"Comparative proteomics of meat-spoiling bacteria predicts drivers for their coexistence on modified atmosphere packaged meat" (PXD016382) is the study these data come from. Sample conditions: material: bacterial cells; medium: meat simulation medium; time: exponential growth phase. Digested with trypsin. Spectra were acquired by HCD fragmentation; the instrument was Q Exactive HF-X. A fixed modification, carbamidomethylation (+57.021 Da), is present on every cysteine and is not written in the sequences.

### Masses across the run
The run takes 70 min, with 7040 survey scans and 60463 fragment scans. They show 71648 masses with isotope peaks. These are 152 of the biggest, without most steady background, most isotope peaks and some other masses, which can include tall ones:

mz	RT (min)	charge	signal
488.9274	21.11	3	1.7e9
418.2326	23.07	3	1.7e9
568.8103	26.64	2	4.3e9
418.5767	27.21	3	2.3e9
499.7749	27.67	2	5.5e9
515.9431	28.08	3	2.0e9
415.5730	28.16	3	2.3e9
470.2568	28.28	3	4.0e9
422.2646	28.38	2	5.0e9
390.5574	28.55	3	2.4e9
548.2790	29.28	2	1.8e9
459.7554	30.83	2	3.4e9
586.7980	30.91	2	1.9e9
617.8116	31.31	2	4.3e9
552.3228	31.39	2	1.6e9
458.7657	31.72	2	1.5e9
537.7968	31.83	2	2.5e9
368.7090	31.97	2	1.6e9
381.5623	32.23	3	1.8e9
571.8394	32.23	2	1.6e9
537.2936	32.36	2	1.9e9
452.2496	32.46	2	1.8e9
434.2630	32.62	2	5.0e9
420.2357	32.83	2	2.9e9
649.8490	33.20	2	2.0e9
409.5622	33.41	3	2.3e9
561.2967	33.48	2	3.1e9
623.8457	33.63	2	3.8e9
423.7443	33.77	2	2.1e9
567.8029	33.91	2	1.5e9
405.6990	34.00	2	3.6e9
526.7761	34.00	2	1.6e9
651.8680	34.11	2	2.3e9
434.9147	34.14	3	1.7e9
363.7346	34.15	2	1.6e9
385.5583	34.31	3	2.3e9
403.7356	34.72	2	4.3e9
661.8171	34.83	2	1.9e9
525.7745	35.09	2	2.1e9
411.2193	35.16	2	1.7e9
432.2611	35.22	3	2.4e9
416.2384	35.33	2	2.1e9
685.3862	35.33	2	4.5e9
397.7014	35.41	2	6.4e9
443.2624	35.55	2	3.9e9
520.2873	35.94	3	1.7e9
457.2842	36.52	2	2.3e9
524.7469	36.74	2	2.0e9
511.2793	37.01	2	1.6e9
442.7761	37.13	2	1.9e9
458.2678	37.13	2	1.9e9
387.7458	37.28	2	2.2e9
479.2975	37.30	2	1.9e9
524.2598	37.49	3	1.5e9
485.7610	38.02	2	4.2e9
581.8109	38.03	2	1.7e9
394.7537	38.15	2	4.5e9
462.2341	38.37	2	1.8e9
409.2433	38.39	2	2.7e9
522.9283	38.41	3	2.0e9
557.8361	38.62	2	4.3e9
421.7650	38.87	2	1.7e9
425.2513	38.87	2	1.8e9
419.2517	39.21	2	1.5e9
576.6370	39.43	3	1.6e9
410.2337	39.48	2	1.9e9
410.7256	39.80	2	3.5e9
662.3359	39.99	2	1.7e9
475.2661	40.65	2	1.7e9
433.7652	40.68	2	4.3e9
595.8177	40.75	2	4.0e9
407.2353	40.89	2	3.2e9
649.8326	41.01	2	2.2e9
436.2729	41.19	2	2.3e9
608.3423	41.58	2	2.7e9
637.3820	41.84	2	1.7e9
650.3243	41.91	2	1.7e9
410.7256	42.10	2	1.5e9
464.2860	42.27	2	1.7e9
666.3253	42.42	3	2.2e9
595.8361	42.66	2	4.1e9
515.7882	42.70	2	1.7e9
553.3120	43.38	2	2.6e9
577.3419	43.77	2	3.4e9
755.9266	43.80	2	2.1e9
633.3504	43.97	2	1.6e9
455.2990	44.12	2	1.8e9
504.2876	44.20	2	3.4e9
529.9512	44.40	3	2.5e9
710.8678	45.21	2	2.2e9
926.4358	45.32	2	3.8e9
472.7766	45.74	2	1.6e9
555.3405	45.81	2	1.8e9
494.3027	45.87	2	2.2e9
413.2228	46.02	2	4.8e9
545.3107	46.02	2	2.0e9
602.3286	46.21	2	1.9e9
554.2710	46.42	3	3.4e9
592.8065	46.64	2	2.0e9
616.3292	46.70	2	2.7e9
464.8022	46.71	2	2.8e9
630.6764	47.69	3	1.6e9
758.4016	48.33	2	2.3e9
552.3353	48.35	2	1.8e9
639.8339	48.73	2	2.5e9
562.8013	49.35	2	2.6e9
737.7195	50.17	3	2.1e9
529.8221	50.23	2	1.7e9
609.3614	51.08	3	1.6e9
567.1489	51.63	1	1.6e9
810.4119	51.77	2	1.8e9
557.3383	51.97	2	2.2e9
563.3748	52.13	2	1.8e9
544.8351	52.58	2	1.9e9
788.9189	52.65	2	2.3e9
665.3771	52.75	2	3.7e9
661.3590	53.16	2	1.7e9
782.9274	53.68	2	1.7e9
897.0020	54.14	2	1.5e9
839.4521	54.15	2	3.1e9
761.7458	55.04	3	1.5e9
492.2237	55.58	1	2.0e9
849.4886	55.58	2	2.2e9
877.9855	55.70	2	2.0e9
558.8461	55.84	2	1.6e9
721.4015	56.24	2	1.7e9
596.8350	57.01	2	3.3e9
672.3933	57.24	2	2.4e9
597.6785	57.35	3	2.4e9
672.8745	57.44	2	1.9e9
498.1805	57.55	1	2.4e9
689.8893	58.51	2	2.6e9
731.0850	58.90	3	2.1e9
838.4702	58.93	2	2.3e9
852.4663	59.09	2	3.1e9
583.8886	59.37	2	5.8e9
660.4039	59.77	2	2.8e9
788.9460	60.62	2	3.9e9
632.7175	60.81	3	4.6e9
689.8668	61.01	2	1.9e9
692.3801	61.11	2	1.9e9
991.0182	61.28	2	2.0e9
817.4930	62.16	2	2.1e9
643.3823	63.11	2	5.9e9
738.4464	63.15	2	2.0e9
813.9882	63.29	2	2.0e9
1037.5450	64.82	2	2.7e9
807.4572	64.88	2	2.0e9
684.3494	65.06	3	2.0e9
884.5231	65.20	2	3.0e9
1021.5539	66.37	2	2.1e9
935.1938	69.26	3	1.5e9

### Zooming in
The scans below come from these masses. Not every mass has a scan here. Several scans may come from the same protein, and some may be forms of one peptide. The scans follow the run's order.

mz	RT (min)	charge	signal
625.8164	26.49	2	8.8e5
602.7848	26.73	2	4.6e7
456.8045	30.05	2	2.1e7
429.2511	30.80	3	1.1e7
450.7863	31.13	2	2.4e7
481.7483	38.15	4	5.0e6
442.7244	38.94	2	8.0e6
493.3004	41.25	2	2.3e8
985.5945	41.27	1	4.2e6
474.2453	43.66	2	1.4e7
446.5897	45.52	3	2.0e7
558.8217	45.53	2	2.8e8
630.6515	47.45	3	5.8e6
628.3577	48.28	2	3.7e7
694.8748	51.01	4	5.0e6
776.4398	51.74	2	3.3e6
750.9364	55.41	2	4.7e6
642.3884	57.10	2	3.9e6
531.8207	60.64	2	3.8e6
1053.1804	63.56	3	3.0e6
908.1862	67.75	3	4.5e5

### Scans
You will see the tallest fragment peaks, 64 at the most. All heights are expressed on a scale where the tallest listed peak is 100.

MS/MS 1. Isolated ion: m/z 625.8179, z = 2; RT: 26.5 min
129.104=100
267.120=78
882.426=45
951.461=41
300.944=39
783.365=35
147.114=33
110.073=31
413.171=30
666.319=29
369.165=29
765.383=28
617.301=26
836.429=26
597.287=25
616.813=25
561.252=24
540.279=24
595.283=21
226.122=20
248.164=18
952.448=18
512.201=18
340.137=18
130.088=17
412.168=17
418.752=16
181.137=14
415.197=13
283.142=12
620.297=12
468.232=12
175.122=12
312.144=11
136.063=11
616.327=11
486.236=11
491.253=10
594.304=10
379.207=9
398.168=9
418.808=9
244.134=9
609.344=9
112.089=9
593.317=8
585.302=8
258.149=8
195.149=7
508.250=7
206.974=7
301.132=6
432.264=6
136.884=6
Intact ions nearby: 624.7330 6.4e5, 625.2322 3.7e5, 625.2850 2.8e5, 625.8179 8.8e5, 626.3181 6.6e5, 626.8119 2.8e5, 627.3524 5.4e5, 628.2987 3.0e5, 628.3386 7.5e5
Fragment ions:
| m/z | ion |
|---|---|
| 147.114 | y1+ |
| 248.164 | y2+ |
| 379.207 | y3+ |
| 508.250 | y4+ |
| 595.283 | y5+ |
| 666.319 | y6+ |
| 765.383 | y7+ |
| 836.429 | y8+ |
| 951.461 | y9+ |
| 540.279 | y10++ |
| 415.197 | b4+ |
| 486.236 | b5+ |
| 585.302 | b6+ |
| 129.104 | y1-H2O+ |
| 130.088 | y1-NH3+ |
| 283.142 | b3-NH3+ |
| 398.168 | b4-NH3+ |
| 468.232 | b5-H2O+ |
| 616.813 | precursor-H2O++ |
| 617.301 | precursor-NH3++ |
| 258.149 | int(VAS) |
Call: GNKDAVASEMTK
Chance of being right: 99%

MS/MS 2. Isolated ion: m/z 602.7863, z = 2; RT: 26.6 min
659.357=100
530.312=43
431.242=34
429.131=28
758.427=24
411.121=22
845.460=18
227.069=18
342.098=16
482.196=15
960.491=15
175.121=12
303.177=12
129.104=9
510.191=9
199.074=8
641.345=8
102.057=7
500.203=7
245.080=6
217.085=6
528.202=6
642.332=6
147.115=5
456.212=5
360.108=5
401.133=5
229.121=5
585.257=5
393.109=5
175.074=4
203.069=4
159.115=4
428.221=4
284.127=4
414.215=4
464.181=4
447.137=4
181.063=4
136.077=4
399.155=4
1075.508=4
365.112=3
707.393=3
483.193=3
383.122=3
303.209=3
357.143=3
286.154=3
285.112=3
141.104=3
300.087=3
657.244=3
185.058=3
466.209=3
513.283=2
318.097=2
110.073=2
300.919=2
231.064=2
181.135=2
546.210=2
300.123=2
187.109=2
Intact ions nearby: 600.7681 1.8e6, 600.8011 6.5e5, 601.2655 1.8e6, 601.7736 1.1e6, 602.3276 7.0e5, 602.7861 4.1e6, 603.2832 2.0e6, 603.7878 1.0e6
Fragment ions:
| m/z | ion |
|---|---|
| 175.121 | y1+ |
| 431.242 | y3+ |
| 530.312 | y4+ |
| 659.357 | y5+ |
| 758.427 | y6+ |
| 845.460 | y7+ |
| 960.491 | y8+ |
| 1075.508 | y9+ |
| 245.080 | b2+ |
| 360.108 | b3+ |
| 447.137 | b4+ |
| 546.210 | b5+ |
| 286.154 | y2-NH3+ |
| 414.215 | y3-NH3+ |
| 513.283 | y4-NH3+ |
| 641.345 | y5-H2O+ |
| 642.332 | y5-NH3+ |
| 227.069 | b2-H2O+ |
| 342.098 | b3-H2O+ |
| 429.131 | b4-H2O+ |
| 528.202 | b5-H2O+ |
| 657.244 | b6-H2O+ |
| 102.057 | a1+ |
| 217.085 | a2+ |
| 159.115 | int(SV-CO) |
| 175.074 | int(DS-CO) |
| 185.058 | int(DS-H2O) |
| 187.109 | int(SV) |
| 203.069 | int(DS) |
| 229.121 | int(VE) |
| 231.064 | int(DD) |
| 300.087 | int(DDS-H2O) |
| 318.097 | int(DDS) |
Call: EDDSVEVQQR
Chance of being right: 99%

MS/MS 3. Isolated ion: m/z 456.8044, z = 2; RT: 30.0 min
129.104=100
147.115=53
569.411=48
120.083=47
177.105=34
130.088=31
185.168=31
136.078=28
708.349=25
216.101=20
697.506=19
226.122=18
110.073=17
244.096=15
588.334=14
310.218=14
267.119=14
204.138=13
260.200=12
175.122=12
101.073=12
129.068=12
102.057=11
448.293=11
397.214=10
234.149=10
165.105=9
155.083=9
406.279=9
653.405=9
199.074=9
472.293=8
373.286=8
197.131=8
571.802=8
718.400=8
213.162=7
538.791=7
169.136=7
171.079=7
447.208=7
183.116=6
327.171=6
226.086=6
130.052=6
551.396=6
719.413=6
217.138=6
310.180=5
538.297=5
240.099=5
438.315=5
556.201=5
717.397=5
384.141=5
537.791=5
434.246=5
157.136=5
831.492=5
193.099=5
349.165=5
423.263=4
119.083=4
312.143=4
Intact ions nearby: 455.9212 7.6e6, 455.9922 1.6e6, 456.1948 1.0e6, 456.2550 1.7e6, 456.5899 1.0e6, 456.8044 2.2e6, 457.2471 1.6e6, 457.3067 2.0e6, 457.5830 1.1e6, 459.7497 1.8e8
Fragment ions:
| m/z | ion |
|---|---|
| 147.115 | y1+ |
| 260.200 | y2+ |
| 373.286 | y3+ |
| 569.411 | y5+ |
| 697.506 | y6+ |
| 406.279 | y7++ |
| 216.101 | b2+ |
| 653.405 | b6+ |
| 129.104 | y1-H2O+ |
| 130.088 | y1-NH3+ |
| 199.074 | b2-NH3+ |
| 327.171 | b3-NH3+ |
| 448.293 | precursor-NH3++ |
| 310.218 | int(PVL) |
| 438.315 | int(KPVL) |
Call: TNKPVLLK
Chance of being right: 99%

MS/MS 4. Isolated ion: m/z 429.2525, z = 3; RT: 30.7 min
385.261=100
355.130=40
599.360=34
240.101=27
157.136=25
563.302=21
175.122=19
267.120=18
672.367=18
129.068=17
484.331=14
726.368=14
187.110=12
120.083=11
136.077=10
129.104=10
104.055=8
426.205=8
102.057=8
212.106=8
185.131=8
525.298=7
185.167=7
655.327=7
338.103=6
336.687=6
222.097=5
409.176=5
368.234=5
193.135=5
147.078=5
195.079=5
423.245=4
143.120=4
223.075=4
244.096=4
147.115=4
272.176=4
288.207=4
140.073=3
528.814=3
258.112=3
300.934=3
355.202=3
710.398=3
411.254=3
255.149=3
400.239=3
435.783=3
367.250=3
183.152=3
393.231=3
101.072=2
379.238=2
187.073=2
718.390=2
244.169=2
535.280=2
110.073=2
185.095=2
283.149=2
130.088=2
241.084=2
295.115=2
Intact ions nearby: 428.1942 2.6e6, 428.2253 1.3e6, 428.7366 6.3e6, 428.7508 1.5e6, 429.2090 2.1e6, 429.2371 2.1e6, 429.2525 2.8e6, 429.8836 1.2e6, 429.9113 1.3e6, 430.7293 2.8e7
Fragment ions:
| m/z | ion |
|---|---|
| 147.115 | y1+ |
| 244.169 | y2+ |
| 379.238 | y7++ |
| 435.783 | y8++ |
| 528.814 | y10++ |
| 129.104 | y1-H2O+ |
| 130.088 | y1-NH3+ |
| 355.202 | y3-NH3+ |
| 212.106 | b2-H2O+ |
| 101.072 | a1+ |
| 423.245 | precursor-H2O+++ |
| 102.057 | Imm-E |
Call: QTGELSGLKQPK
Chance of being right: 90%

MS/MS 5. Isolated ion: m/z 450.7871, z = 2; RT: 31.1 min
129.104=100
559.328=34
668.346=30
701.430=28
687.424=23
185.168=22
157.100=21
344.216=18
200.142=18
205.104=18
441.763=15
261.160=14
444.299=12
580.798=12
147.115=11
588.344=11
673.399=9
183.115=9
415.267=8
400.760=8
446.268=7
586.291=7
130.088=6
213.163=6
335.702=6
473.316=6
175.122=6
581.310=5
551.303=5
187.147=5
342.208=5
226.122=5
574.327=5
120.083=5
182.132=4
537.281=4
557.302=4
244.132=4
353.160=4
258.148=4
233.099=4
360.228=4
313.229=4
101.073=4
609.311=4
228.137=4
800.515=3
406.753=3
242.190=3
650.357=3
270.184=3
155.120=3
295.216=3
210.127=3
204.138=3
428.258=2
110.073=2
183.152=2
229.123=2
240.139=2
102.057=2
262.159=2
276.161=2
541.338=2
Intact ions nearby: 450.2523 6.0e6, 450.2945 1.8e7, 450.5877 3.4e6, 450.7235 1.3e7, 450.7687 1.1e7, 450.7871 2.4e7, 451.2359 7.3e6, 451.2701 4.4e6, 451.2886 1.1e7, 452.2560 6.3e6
Fragment ions:
| m/z | ion |
|---|---|
| 147.115 | y1+ |
| 261.160 | y2+ |
| 360.228 | y3+ |
| 473.316 | y4+ |
| 588.344 | y5+ |
| 701.430 | y6+ |
| 415.267 | y7++ |
| 200.142 | b2+ |
| 313.229 | b3+ |
| 428.258 | b4+ |
| 541.338 | b5+ |
| 129.104 | y1-H2O+ |
| 130.088 | y1-NH3+ |
| 244.132 | y2-NH3+ |
| 406.753 | y7-NH3++ |
| 182.132 | b2-H2O+ |
| 183.115 | b2-NH3+ |
| 295.216 | b3-H2O+ |
| 342.208 | int(IDL) |
Call: AKIDLVNK
Chance of being right: 99%

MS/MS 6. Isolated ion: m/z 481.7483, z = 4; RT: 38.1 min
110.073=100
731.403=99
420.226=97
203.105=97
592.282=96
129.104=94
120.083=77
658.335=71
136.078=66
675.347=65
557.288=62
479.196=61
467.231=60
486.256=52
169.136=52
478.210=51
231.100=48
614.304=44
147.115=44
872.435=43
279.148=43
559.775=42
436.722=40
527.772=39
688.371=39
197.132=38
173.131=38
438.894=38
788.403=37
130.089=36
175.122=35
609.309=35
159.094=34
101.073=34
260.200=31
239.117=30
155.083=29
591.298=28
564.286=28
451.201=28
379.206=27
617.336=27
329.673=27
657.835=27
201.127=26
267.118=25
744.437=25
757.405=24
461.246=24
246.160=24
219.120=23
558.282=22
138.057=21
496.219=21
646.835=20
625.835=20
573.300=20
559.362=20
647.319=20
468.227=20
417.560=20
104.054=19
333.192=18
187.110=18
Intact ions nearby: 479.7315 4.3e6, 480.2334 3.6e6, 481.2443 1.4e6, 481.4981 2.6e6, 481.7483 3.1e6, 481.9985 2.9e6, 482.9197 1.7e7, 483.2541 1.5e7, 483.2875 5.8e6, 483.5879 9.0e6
Fragment ions:
| m/z | ion |
|---|---|
| 175.122 | y1+ |
| 333.192 | y3+ |
| 420.226 | y4+ |
| 557.288 | y5+ |
| 279.148 | y5++ |
| 658.335 | y6+ |
| 329.673 | y6++ |
| 757.405 | y7+ |
| 379.206 | y7++ |
| 872.435 | y8+ |
| 436.722 | y8++ |
| 486.256 | y9++ |
| 559.775 | y10++ |
| 657.835 | y12++ |
| 438.894 | y12+++ |
| 496.219 | b4+ |
| 609.309 | b5+ |
| 527.772 | y10-CH4SO++ |
| 625.835 | y12-CH4SO++ |
| 478.210 | b4-H2O+ |
| 479.196 | b4-NH3+ |
| 591.298 | b5-H2O+ |
| 592.282 | b5-NH3+ |
| 788.403 | b7-NH3+ |
| 468.227 | b8-NH3++ |
| 101.073 | a1+ |
| 169.136 | int(PV-CO) |
| 173.131 | int(VT-CO) |
| 197.132 | int(PV) |
| 201.127 | int(VT) |
| 203.105 | int(ET-CO) |
| 231.100 | int(ET) |
| 239.117 | int(TH) |
| 104.054 | Imm-M |
| 110.073 | Imm-H |
Call: QETHLPVM[Oxidation]VDVTHSTGR as its M+1 isotope
Chance of being right: 99%

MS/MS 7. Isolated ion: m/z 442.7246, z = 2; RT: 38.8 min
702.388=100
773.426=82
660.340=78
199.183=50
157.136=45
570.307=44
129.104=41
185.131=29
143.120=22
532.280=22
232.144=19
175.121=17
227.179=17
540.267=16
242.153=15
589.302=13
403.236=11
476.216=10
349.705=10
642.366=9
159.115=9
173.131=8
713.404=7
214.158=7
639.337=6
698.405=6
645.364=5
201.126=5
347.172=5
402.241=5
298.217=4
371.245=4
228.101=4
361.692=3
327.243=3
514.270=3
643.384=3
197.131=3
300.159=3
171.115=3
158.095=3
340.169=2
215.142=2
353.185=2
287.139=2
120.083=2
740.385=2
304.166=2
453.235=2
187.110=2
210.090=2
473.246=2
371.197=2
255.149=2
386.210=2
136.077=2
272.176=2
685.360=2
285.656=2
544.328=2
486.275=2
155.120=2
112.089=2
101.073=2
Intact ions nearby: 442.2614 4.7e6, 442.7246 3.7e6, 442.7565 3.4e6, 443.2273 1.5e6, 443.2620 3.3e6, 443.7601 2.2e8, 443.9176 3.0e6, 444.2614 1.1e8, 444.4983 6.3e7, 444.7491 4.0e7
Fragment ions:
| m/z | ion |
|---|---|
| 175.121 | y1+ |
| 453.235 | y3+ |
| 540.267 | y4+ |
| 639.337 | y5+ |
| 740.385 | y6+ |
| 158.095 | y1-NH3+ |
| 361.692 | y6-H2O++ |
| 228.101 | b3-H2O+ |
| 112.089 | Imm-R-NH3 |
| 120.083 | Imm-F |
Call: GSTVSFMR
Chance of being right: 90%

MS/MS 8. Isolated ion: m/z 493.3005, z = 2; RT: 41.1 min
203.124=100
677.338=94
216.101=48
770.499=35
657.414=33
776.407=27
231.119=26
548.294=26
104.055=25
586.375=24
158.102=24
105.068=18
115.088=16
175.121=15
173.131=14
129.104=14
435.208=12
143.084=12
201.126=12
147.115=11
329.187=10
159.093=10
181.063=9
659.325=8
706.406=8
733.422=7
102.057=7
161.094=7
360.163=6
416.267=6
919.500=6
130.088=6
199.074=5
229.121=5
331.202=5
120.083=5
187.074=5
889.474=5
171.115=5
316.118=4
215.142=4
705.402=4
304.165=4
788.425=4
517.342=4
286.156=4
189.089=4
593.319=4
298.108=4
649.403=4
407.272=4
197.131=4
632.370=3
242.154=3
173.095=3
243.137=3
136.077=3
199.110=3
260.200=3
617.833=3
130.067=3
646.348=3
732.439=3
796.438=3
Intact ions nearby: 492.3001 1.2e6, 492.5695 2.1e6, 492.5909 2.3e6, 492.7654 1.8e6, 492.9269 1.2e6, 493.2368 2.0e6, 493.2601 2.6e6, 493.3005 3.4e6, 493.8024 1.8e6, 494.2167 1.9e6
Fragment ions:
| m/z | ion |
|---|---|
| 175.121 | y1+ |
| 416.267 | y3+ |
| 586.375 | y5+ |
| 657.414 | y6+ |
| 770.499 | y7+ |
| 216.101 | b2+ |
| 329.187 | b3+ |
| 286.156 | y2-NH3+ |
| 199.074 | b2-NH3+ |
| 242.154 | int(LAG) |
Call: SQLAGIIQR
Chance of being right: 99%
Likely co-fragmented peptide: AAEGEVWTDLKEK [z=3] - b2+ 143.084, y1+ 147.115, y4+ 517.342, y5+ 632.370, y6+ 733.422, y7+ 919.500

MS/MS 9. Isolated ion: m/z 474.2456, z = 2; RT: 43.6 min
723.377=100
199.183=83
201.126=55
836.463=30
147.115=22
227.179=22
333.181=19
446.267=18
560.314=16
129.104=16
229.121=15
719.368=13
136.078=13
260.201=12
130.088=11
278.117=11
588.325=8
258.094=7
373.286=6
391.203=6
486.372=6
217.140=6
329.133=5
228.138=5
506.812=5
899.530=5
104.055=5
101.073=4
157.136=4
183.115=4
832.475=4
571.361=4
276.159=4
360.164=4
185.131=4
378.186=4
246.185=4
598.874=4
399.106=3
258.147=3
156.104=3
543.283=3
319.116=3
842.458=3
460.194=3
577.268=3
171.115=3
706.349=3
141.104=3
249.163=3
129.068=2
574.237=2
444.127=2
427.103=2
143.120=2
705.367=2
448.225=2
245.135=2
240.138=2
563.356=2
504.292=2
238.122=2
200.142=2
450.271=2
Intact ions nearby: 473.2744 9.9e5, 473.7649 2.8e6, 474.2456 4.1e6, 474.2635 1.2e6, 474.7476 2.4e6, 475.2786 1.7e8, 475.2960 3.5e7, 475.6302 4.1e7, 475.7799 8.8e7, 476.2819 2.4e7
Fragment ions:
| m/z | ion |
|---|---|
| 147.115 | y1+ |
| 378.186 | y3+ |
| 238.122 | y4++ |
| 588.325 | y5+ |
| 719.368 | y6+ |
| 229.121 | b2+ |
| 360.164 | b3+ |
| 129.104 | y1-H2O+ |
| 130.088 | y1-NH3+ |
| 200.142 | y2-H2O+ |
| 201.126 | a2+ |
| 329.133 | int(PCA) |
| 104.055 | Imm-M |
Call: DIMLPCAK
Chance of being right: 95%

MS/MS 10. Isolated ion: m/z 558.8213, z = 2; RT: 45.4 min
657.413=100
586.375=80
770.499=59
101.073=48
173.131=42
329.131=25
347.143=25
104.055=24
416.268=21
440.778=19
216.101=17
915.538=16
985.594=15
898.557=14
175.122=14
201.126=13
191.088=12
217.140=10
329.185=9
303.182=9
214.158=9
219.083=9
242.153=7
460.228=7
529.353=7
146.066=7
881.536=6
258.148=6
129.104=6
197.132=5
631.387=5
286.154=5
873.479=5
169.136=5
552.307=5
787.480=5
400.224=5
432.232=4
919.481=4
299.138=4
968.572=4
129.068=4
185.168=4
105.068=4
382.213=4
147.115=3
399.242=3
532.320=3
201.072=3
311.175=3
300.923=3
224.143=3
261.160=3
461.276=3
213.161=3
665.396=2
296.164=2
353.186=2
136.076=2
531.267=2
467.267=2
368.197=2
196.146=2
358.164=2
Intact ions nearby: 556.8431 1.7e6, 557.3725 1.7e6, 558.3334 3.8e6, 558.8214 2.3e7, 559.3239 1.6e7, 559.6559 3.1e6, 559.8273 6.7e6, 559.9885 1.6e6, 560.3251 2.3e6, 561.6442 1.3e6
Relative to scan 8, the neutral mass is about 131.04 Da heavier. Shared peaks include scan 8's y1+, y3+, y5+, y6+ and y7+. Shifted by that mass: that scan's b2+ to 347.143 (b3+ here), b3+ to 460.228 (b4+ here).
Fragment ions:
| m/z | ion |
|---|---|
| 175.122 | y1+ |
| 303.182 | y2+ |
| 416.268 | y3+ |
| 529.353 | y4+ |
| 586.375 | y5+ |
| 657.413 | y6+ |
| 770.499 | y7+ |
| 898.557 | y8+ |
| 985.594 | y9+ |
| 219.083 | b2+ |
| 347.143 | b3+ |
| 460.228 | b4+ |
| 531.267 | b5+ |
| 286.154 | y2-NH3+ |
| 399.242 | y3-NH3+ |
| 881.536 | y8-NH3+ |
| 968.572 | y9-NH3+ |
| 201.072 | b2-H2O+ |
| 329.131 | b3-H2O+ |
| 191.088 | a2+ |
| 432.232 | a4+ |
| 129.068 | int(AG) |
| 214.158 | int(QL-CO) |
| 216.101 | int(SQ) |
| 242.153 | int(QL) |
| 311.175 | int(SQL-H2O) |
| 329.185 | int(SQL) |
| 400.224 | int(SQLA) |
| 101.073 | Imm-Q |
| 104.055 | Imm-M |
Call: MSQLAGIIQR
Chance of being right: 99%

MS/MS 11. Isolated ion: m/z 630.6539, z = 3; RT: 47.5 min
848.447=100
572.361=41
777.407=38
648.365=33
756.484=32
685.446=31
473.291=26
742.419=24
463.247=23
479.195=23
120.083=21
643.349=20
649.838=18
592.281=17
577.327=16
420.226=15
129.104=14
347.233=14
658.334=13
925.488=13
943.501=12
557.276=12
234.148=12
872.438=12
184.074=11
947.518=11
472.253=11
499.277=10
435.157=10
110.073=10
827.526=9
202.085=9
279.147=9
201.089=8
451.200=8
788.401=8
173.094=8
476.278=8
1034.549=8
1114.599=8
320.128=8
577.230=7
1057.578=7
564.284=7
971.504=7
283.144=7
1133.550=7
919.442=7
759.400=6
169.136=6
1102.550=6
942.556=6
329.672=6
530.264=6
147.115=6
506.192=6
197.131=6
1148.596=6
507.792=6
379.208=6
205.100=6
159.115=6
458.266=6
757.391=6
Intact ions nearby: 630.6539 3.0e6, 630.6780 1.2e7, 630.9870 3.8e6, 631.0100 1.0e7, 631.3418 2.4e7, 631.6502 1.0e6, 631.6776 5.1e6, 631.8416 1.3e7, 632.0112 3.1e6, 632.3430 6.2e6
Fragment ions:
| m/z | ion |
|---|---|
| 420.226 | y4+ |
| 557.276 | y5+ |
| 279.147 | y5++ |
| 658.334 | y6+ |
| 329.672 | y6++ |
| 757.391 | y7+ |
| 379.208 | y7++ |
| 872.438 | y8+ |
| 971.504 | y9+ |
| 1102.550 | y10+ |
| 649.838 | y12++ |
| 479.195 | b4+ |
| 592.281 | b5+ |
| 788.401 | b7+ |
| 919.442 | b8+ |
| 1133.550 | b10+ |
| 451.200 | a4+ |
| 564.284 | a5+ |
| 110.073 | Imm-H |
Call: [Gln->pyro-Glu]-QETHLPVMVDVTHSTGR
Chance of being right: 99%
Likely co-fragmented peptide: ANKTDLVNSVAEATELSK [z=3] - y1+ 147.115, y2+ 234.148, y3+ 347.233, y4+ 476.278, b5+ 530.264, y5+ 577.327, b6+ 643.349, y6+ 648.365, b7+ 742.419, y7+ 777.407, y8+ 848.447, b9+ 943.501, y9+ 947.518, y10+ 1034.549, y11+ 1148.596

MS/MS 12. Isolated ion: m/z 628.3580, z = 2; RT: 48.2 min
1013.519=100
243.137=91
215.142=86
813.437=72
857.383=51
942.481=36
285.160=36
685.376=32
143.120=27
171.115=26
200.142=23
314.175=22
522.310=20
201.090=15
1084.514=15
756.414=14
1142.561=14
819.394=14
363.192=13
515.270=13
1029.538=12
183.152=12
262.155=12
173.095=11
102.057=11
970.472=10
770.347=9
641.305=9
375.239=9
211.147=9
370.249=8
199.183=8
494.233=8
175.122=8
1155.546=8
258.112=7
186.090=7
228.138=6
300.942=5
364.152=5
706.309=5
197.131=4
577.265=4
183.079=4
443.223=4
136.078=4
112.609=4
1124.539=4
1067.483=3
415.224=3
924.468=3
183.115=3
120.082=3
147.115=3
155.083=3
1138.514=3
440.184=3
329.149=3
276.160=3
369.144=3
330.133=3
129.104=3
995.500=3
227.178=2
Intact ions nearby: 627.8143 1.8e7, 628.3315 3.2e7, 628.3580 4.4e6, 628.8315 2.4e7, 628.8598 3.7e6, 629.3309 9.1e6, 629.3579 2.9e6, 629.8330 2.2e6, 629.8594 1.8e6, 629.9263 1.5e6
Fragment ions:
| m/z | ion |
|---|---|
| 175.122 | y1+ |
| 262.155 | y2+ |
| 577.265 | y5+ |
| 706.309 | y6+ |
| 819.394 | y7+ |
| 1029.538 | y9+ |
| 515.270 | y9++ |
| 227.178 | b2+ |
| 199.183 | a2+ |
| 102.057 | Imm-E |
Call: IIPIIEGEESR
Chance of being right: 90%
Likely co-fragmented peptide: LEAEGAYFLSR [z=2] - b2+ 243.137, b3+ 314.175, y3+ 375.239, y4+ 522.310, y5+ 685.376, y6+ 756.414, y7+ 813.437, y8+ 942.481, y9+ 1013.519, y10+ 1142.561

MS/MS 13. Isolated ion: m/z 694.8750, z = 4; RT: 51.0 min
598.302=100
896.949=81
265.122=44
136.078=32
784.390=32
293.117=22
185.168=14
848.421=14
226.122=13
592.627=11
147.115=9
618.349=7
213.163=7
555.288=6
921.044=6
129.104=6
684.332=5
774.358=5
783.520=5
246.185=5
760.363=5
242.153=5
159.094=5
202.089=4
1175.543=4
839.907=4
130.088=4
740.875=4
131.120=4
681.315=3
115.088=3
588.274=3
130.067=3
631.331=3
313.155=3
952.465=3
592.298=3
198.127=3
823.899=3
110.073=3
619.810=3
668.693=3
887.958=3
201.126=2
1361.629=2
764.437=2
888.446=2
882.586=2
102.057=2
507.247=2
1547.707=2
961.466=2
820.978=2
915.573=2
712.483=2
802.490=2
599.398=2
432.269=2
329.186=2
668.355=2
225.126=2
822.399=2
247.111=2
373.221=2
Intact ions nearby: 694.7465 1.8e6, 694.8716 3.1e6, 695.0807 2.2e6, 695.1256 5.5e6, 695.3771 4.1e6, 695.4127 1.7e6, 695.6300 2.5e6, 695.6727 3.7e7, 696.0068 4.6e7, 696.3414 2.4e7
Fragment ions:
| m/z | ion |
|---|---|
| 373.221 | y3+ |
| 599.398 | y5+ |
| 712.483 | y6+ |
| 783.520 | y7+ |
| 882.586 | y8+ |
| 213.163 | b2+ |
| 185.168 | a2+ |
| 102.057 | Imm-E |
| 110.073 | Imm-H |
| 136.078 | Imm-Y |
Call: LVEGATNNSNTDHAGLYHVAILLPTR
Chance of being right: 90%

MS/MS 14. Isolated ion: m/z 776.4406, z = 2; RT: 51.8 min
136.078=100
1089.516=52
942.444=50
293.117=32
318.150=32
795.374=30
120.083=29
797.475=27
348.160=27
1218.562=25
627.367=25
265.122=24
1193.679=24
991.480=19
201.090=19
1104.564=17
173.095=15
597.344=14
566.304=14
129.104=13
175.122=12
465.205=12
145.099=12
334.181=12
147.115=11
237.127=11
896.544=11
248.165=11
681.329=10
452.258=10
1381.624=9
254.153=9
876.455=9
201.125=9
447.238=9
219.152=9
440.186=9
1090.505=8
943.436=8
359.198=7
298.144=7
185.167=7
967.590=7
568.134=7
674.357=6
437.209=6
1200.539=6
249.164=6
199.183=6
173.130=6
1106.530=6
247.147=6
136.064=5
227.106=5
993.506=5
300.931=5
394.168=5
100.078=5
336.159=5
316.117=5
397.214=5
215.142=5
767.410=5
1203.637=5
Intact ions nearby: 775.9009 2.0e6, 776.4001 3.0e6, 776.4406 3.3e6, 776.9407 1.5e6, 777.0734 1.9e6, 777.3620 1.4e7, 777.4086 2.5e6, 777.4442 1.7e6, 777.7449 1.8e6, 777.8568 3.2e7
Fragment ions:
| m/z | ion |
|---|---|
| 175.122 | y1+ |
| 627.367 | y6+ |
| 797.475 | y8+ |
| 896.544 | y9+ |
| 967.590 | y10+ |
| 1193.679 | y12+ |
| 597.344 | y12++ |
| 359.198 | b4+ |
| 254.153 | b3-H2O+ |
Call: ASLSPEAVGLPLGGQR
Chance of being right: 90%
Likely co-fragmented peptide: ATYEFFNDNGFTK [z=2] - y1+ 147.115, b2+ 173.095, y2+ 248.165, b3+ 336.159, y4+ 452.258, b4+ 465.205, y5+ 566.304, y6+ 681.329, y7+ 795.374, y8+ 942.444, y9+ 1089.516, y10+ 1218.562, y11+ 1381.624

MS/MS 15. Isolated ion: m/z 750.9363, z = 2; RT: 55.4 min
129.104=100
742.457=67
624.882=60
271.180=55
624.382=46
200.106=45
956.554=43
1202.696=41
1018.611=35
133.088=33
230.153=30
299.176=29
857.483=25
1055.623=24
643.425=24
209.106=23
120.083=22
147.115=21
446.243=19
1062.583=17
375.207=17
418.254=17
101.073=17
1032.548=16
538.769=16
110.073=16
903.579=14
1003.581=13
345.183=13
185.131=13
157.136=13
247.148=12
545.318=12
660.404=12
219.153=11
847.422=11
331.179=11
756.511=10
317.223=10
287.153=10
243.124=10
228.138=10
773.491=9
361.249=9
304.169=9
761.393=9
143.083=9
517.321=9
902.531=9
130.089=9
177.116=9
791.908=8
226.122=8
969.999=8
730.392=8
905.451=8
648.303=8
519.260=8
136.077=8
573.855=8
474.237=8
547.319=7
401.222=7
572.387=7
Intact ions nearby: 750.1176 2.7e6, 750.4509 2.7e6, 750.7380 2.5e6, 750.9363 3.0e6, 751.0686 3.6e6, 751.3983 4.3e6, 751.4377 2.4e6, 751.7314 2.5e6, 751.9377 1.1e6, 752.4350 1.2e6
Fragment ions:
| m/z | ion |
|---|---|
| 147.115 | y1+ |
| 361.249 | y3+ |
| 742.457 | y7+ |
| 857.483 | y8+ |
| 956.554 | y9+ |
| 1055.623 | y10+ |
| 1202.696 | y11+ |
| 143.083 | b2+ |
| 200.106 | b3+ |
| 299.176 | b4+ |
| 446.243 | b5+ |
| 545.318 | b6+ |
| 129.104 | y1-H2O+ |
| 130.089 | y1-NH3+ |
| 271.180 | a4+ |
| 418.254 | a5+ |
| 517.321 | a6+ |
| 228.138 | int(AGV) |
| 304.169 | int(GVF) |
| 375.207 | int(AGVF) |
| 120.083 | Imm-F |
Call: AAGVFVVDPNGITIK
Chance of being right: 99%
Likely co-fragmented peptide: LAQEVQGNEHISALIESEQR [z=3] - b2+ 185.131, y4+ 519.260, y5+ 648.303, y6+ 761.393, y9+ 1032.548

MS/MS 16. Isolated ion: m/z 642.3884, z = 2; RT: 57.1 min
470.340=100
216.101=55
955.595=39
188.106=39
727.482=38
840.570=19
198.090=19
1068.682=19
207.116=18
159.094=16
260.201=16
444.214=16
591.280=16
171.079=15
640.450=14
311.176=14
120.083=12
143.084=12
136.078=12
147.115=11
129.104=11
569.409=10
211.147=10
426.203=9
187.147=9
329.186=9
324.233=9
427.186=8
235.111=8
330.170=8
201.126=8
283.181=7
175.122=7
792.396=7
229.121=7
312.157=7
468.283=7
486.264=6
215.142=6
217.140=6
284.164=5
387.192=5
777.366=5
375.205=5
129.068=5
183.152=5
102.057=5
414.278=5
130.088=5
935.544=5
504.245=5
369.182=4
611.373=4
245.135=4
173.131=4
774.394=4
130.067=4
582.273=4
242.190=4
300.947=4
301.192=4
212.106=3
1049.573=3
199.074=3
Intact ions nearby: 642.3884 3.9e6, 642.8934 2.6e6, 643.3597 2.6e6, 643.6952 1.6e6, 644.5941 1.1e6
Fragment ions:
| m/z | ion |
|---|---|
| 147.115 | y1+ |
| 260.201 | y2+ |
| 470.340 | y4+ |
| 569.409 | y5+ |
| 640.450 | y6+ |
| 727.482 | y7+ |
| 840.570 | y8+ |
| 955.595 | y9+ |
| 1068.682 | y10+ |
| 216.101 | b2+ |
| 329.186 | b3+ |
| 444.214 | b4+ |
| 129.104 | y1-H2O+ |
| 130.088 | y1-NH3+ |
| 242.190 | y2-H2O+ |
| 198.090 | b2-H2O+ |
| 199.074 | b2-NH3+ |
| 311.176 | b3-H2O+ |
| 312.157 | b3-NH3+ |
| 426.203 | b4-H2O+ |
| 427.186 | b4-NH3+ |
| 188.106 | a2+ |
| 301.192 | a3+ |
| 173.131 | int(LS-CO) |
| 183.152 | int(PI-CO) |
| 187.147 | int(TL-CO) |
| 201.126 | int(LS) |
| 211.147 | int(PI) |
| 215.142 | int(TL) |
| 229.121 | int(LD) |
| 324.233 | int(PIL) |
| 330.170 | int(TLD) |
| 387.192 | int(DLSA) |
Call: NTLDLSAVPILK
Chance of being right: 90%

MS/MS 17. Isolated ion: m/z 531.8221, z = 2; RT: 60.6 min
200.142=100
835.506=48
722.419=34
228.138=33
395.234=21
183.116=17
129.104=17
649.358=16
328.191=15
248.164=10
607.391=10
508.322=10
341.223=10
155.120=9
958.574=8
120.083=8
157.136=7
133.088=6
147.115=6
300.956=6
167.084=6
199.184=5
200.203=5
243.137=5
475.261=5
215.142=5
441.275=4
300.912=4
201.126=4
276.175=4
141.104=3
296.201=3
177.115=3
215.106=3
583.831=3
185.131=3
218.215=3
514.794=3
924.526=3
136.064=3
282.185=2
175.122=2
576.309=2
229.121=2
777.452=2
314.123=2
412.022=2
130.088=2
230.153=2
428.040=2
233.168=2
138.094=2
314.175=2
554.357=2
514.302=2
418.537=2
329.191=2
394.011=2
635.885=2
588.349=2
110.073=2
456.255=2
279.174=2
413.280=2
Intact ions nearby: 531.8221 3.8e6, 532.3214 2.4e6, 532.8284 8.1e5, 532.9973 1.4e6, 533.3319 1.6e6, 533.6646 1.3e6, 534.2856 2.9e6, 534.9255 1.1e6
Fragment ions:
| m/z | ion |
|---|---|
| 147.115 | y1+ |
| 248.164 | y2+ |
| 395.234 | y3+ |
| 508.322 | y4+ |
| 607.391 | y5+ |
| 722.419 | y6+ |
| 835.506 | y7+ |
| 228.138 | b2+ |
| 341.223 | b3+ |
| 456.255 | b4+ |
| 129.104 | y1-H2O+ |
| 130.088 | y1-NH3+ |
| 230.153 | y2-H2O+ |
| 200.142 | a2+ |
| 201.126 | int(ID-CO) |
| 215.106 | int(DV) |
| 229.121 | int(ID) |
| 328.191 | int(IDV) |
| 441.275 | int(LIDV) |
| 475.261 | int(DVIF) |
| 120.083 | Imm-F |
Call: NLIDVIFTK
Chance of being right: 99%

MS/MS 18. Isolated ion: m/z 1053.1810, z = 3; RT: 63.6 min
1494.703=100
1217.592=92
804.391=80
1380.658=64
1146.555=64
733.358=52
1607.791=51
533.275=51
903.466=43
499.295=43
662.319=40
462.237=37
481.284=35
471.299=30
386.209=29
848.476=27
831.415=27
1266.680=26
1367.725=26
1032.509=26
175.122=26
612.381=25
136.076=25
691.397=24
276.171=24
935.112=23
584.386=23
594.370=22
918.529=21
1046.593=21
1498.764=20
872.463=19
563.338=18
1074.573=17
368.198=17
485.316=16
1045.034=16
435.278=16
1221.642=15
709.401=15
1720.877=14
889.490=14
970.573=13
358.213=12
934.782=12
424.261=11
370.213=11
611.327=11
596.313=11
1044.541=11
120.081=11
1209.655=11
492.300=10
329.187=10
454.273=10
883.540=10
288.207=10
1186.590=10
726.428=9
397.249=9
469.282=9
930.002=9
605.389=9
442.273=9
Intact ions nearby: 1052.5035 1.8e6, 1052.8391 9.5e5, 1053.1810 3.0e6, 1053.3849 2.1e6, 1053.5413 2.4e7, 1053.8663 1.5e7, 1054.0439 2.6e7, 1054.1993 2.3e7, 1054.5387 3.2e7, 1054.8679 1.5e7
Fragment ions:
| m/z | ion |
|---|---|
| 386.209 | b5+ |
| 499.295 | b6+ |
| 612.381 | b7+ |
| 726.428 | b8+ |
| 889.490 | b9+ |
| 1074.573 | b11+ |
| 1044.541 | b21++ |
| 368.198 | b5-H2O+ |
| 481.284 | b6-H2O+ |
| 594.370 | b7-H2O+ |
| 709.401 | b8-NH3+ |
| 872.463 | b9-NH3+ |
| 1186.590 | b12-NH3+ |
| 358.213 | a5+ |
| 471.299 | a6+ |
| 584.386 | a7+ |
| 329.187 | int(IGSA) |
| 136.076 | Imm-Y |
| 1045.034 | b21++ isotope |
Call: GIGSALLNYANEVAAEAGETRIGLNCDQHN
Chance of being right: 90%

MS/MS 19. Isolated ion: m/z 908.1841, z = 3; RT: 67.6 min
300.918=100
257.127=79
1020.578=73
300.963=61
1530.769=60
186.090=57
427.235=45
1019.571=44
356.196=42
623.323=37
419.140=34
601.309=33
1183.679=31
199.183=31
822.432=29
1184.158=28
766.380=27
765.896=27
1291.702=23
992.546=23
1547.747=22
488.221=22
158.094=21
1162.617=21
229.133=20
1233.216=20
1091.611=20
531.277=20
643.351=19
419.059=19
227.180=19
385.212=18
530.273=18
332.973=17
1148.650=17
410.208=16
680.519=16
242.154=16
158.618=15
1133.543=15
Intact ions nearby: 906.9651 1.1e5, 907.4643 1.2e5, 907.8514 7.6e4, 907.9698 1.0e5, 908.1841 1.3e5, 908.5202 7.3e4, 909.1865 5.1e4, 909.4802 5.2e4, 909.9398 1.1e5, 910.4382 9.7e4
Fragment ions:
| m/z | ion |
|---|---|
| 1530.769 | y13+ |
| 765.896 | y13++ |
| 822.432 | y14++ |
| 1091.611 | y19++ |
| 1183.679 | y21++ |
| 1233.216 | y22++ |
| 186.090 | b2+ |
| 257.127 | b3+ |
| 356.196 | b4+ |
| 427.235 | b5+ |
| 410.208 | b5-NH3+ |
| 158.094 | a2+ |
| 229.133 | a3+ |
| 242.154 | int(AAV) |
Call: NAAVAIQALLLLPEHYSNITEATIR as its M+1 isotope
Chance of being right: 90%

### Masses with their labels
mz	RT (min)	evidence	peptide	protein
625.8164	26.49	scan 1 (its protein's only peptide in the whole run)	GNKDAVASEMTK	metE (rests on one peptide)
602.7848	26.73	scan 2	EDDSVEVQQR	ykuJ
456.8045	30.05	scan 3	TNKPVLLK	aroX
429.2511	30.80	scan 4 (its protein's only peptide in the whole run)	QTGELSGLKQPK	Cellobiose phosphorylase (A0A291KDV8) (rests on one peptide)
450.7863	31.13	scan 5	AKIDLVNK	aroX
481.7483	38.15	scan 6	QETHLPVM[Oxidation]VDVTHSTGR as its M+1 isotope	aroX
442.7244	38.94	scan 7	GSTVSFMR	Dihydrofolate synthase/folylpolyglutamate synthase (A0A1D2LS78)
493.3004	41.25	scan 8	SQLAGIIQR	ykuJ
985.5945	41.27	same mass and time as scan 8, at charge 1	SQLAGIIQR	ykuJ
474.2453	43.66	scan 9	DIMLPCAK	aroX
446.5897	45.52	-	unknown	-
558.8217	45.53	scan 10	MSQLAGIIQR	ykuJ
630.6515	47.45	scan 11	[Gln->pyro-Glu]-QETHLPVMVDVTHSTGR	aroX
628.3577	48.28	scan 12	IIPIIEGEESR	Acetyltransferase (A0A1D2K5U5)
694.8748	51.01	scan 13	LVEGATNNSNTDHAGLYHVAILLPTR	Glyoxalase family protein (A0A2X0SC92)
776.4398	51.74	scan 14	ASLSPEAVGLPLGGQR	Transcriptional regulator (A0A1D2LMG2)
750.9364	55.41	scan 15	AAGVFVVDPNGITIK	Glyoxalase family protein (A0A2X0SC92)
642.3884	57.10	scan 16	NTLDLSAVPILK	aroX
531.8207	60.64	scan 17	NLIDVIFTK	Transcriptional regulator (A0A1D2LMG2)
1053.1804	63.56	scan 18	GIGSALLNYANEVAAEAGETRIGLNCDQHN	Acetyltransferase (A0A1D2K5U5)
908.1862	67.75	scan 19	NAAVAIQALLLLPEHYSNITEATIR as its M+1 isotope	Dihydrofolate synthase/folylpolyglutamate synthase (A0A1D2LS78)

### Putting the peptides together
- Scans 2, 8 and 10: 3 peptides of DUF1797 domain-containing protein (ykuJ, A0A1D2KYE3). These scans cover residues 1-10 and 16-25 of its 77 residues.
- Scans 3, 5, 6, 9, 11 and 16: 5 peptides of 3-deoxy-D-arabino-heptulosonate 7-phosphate synthase chorismate mutase-isozyme 3 (aroX, A0A1D2KA86). These scans cover residues 11-18, 224-231, 272-300 and 302-309 of its 356 residues.
- Scans 7 and 19: 2 peptides of Dihydrofolate synthase/folylpolyglutamate synthase (CNY62_01290, A0A1D2LS78). These scans cover residues 53-60 and 262-286 of its 435 residues.
- Scans 12 and 18: 2 peptides of Acetyltransferase (BTBSAS_190029, A0A1D2K5U5). These scans cover residues 42-52 and 127-156 of its 194 residues.
- Scans 13 and 15: 2 peptides of Glyoxalase family protein (BTBSAS_70003, A0A2X0SC92). These scans cover residues 56-81 and 261-275 of its 283 residues.
- Scans 14 and 17: 2 peptides of Transcriptional regulator (BTBSAS_50111, A0A1D2LMG2). These scans cover residues 19-34 and 159-167 of its 270 residues.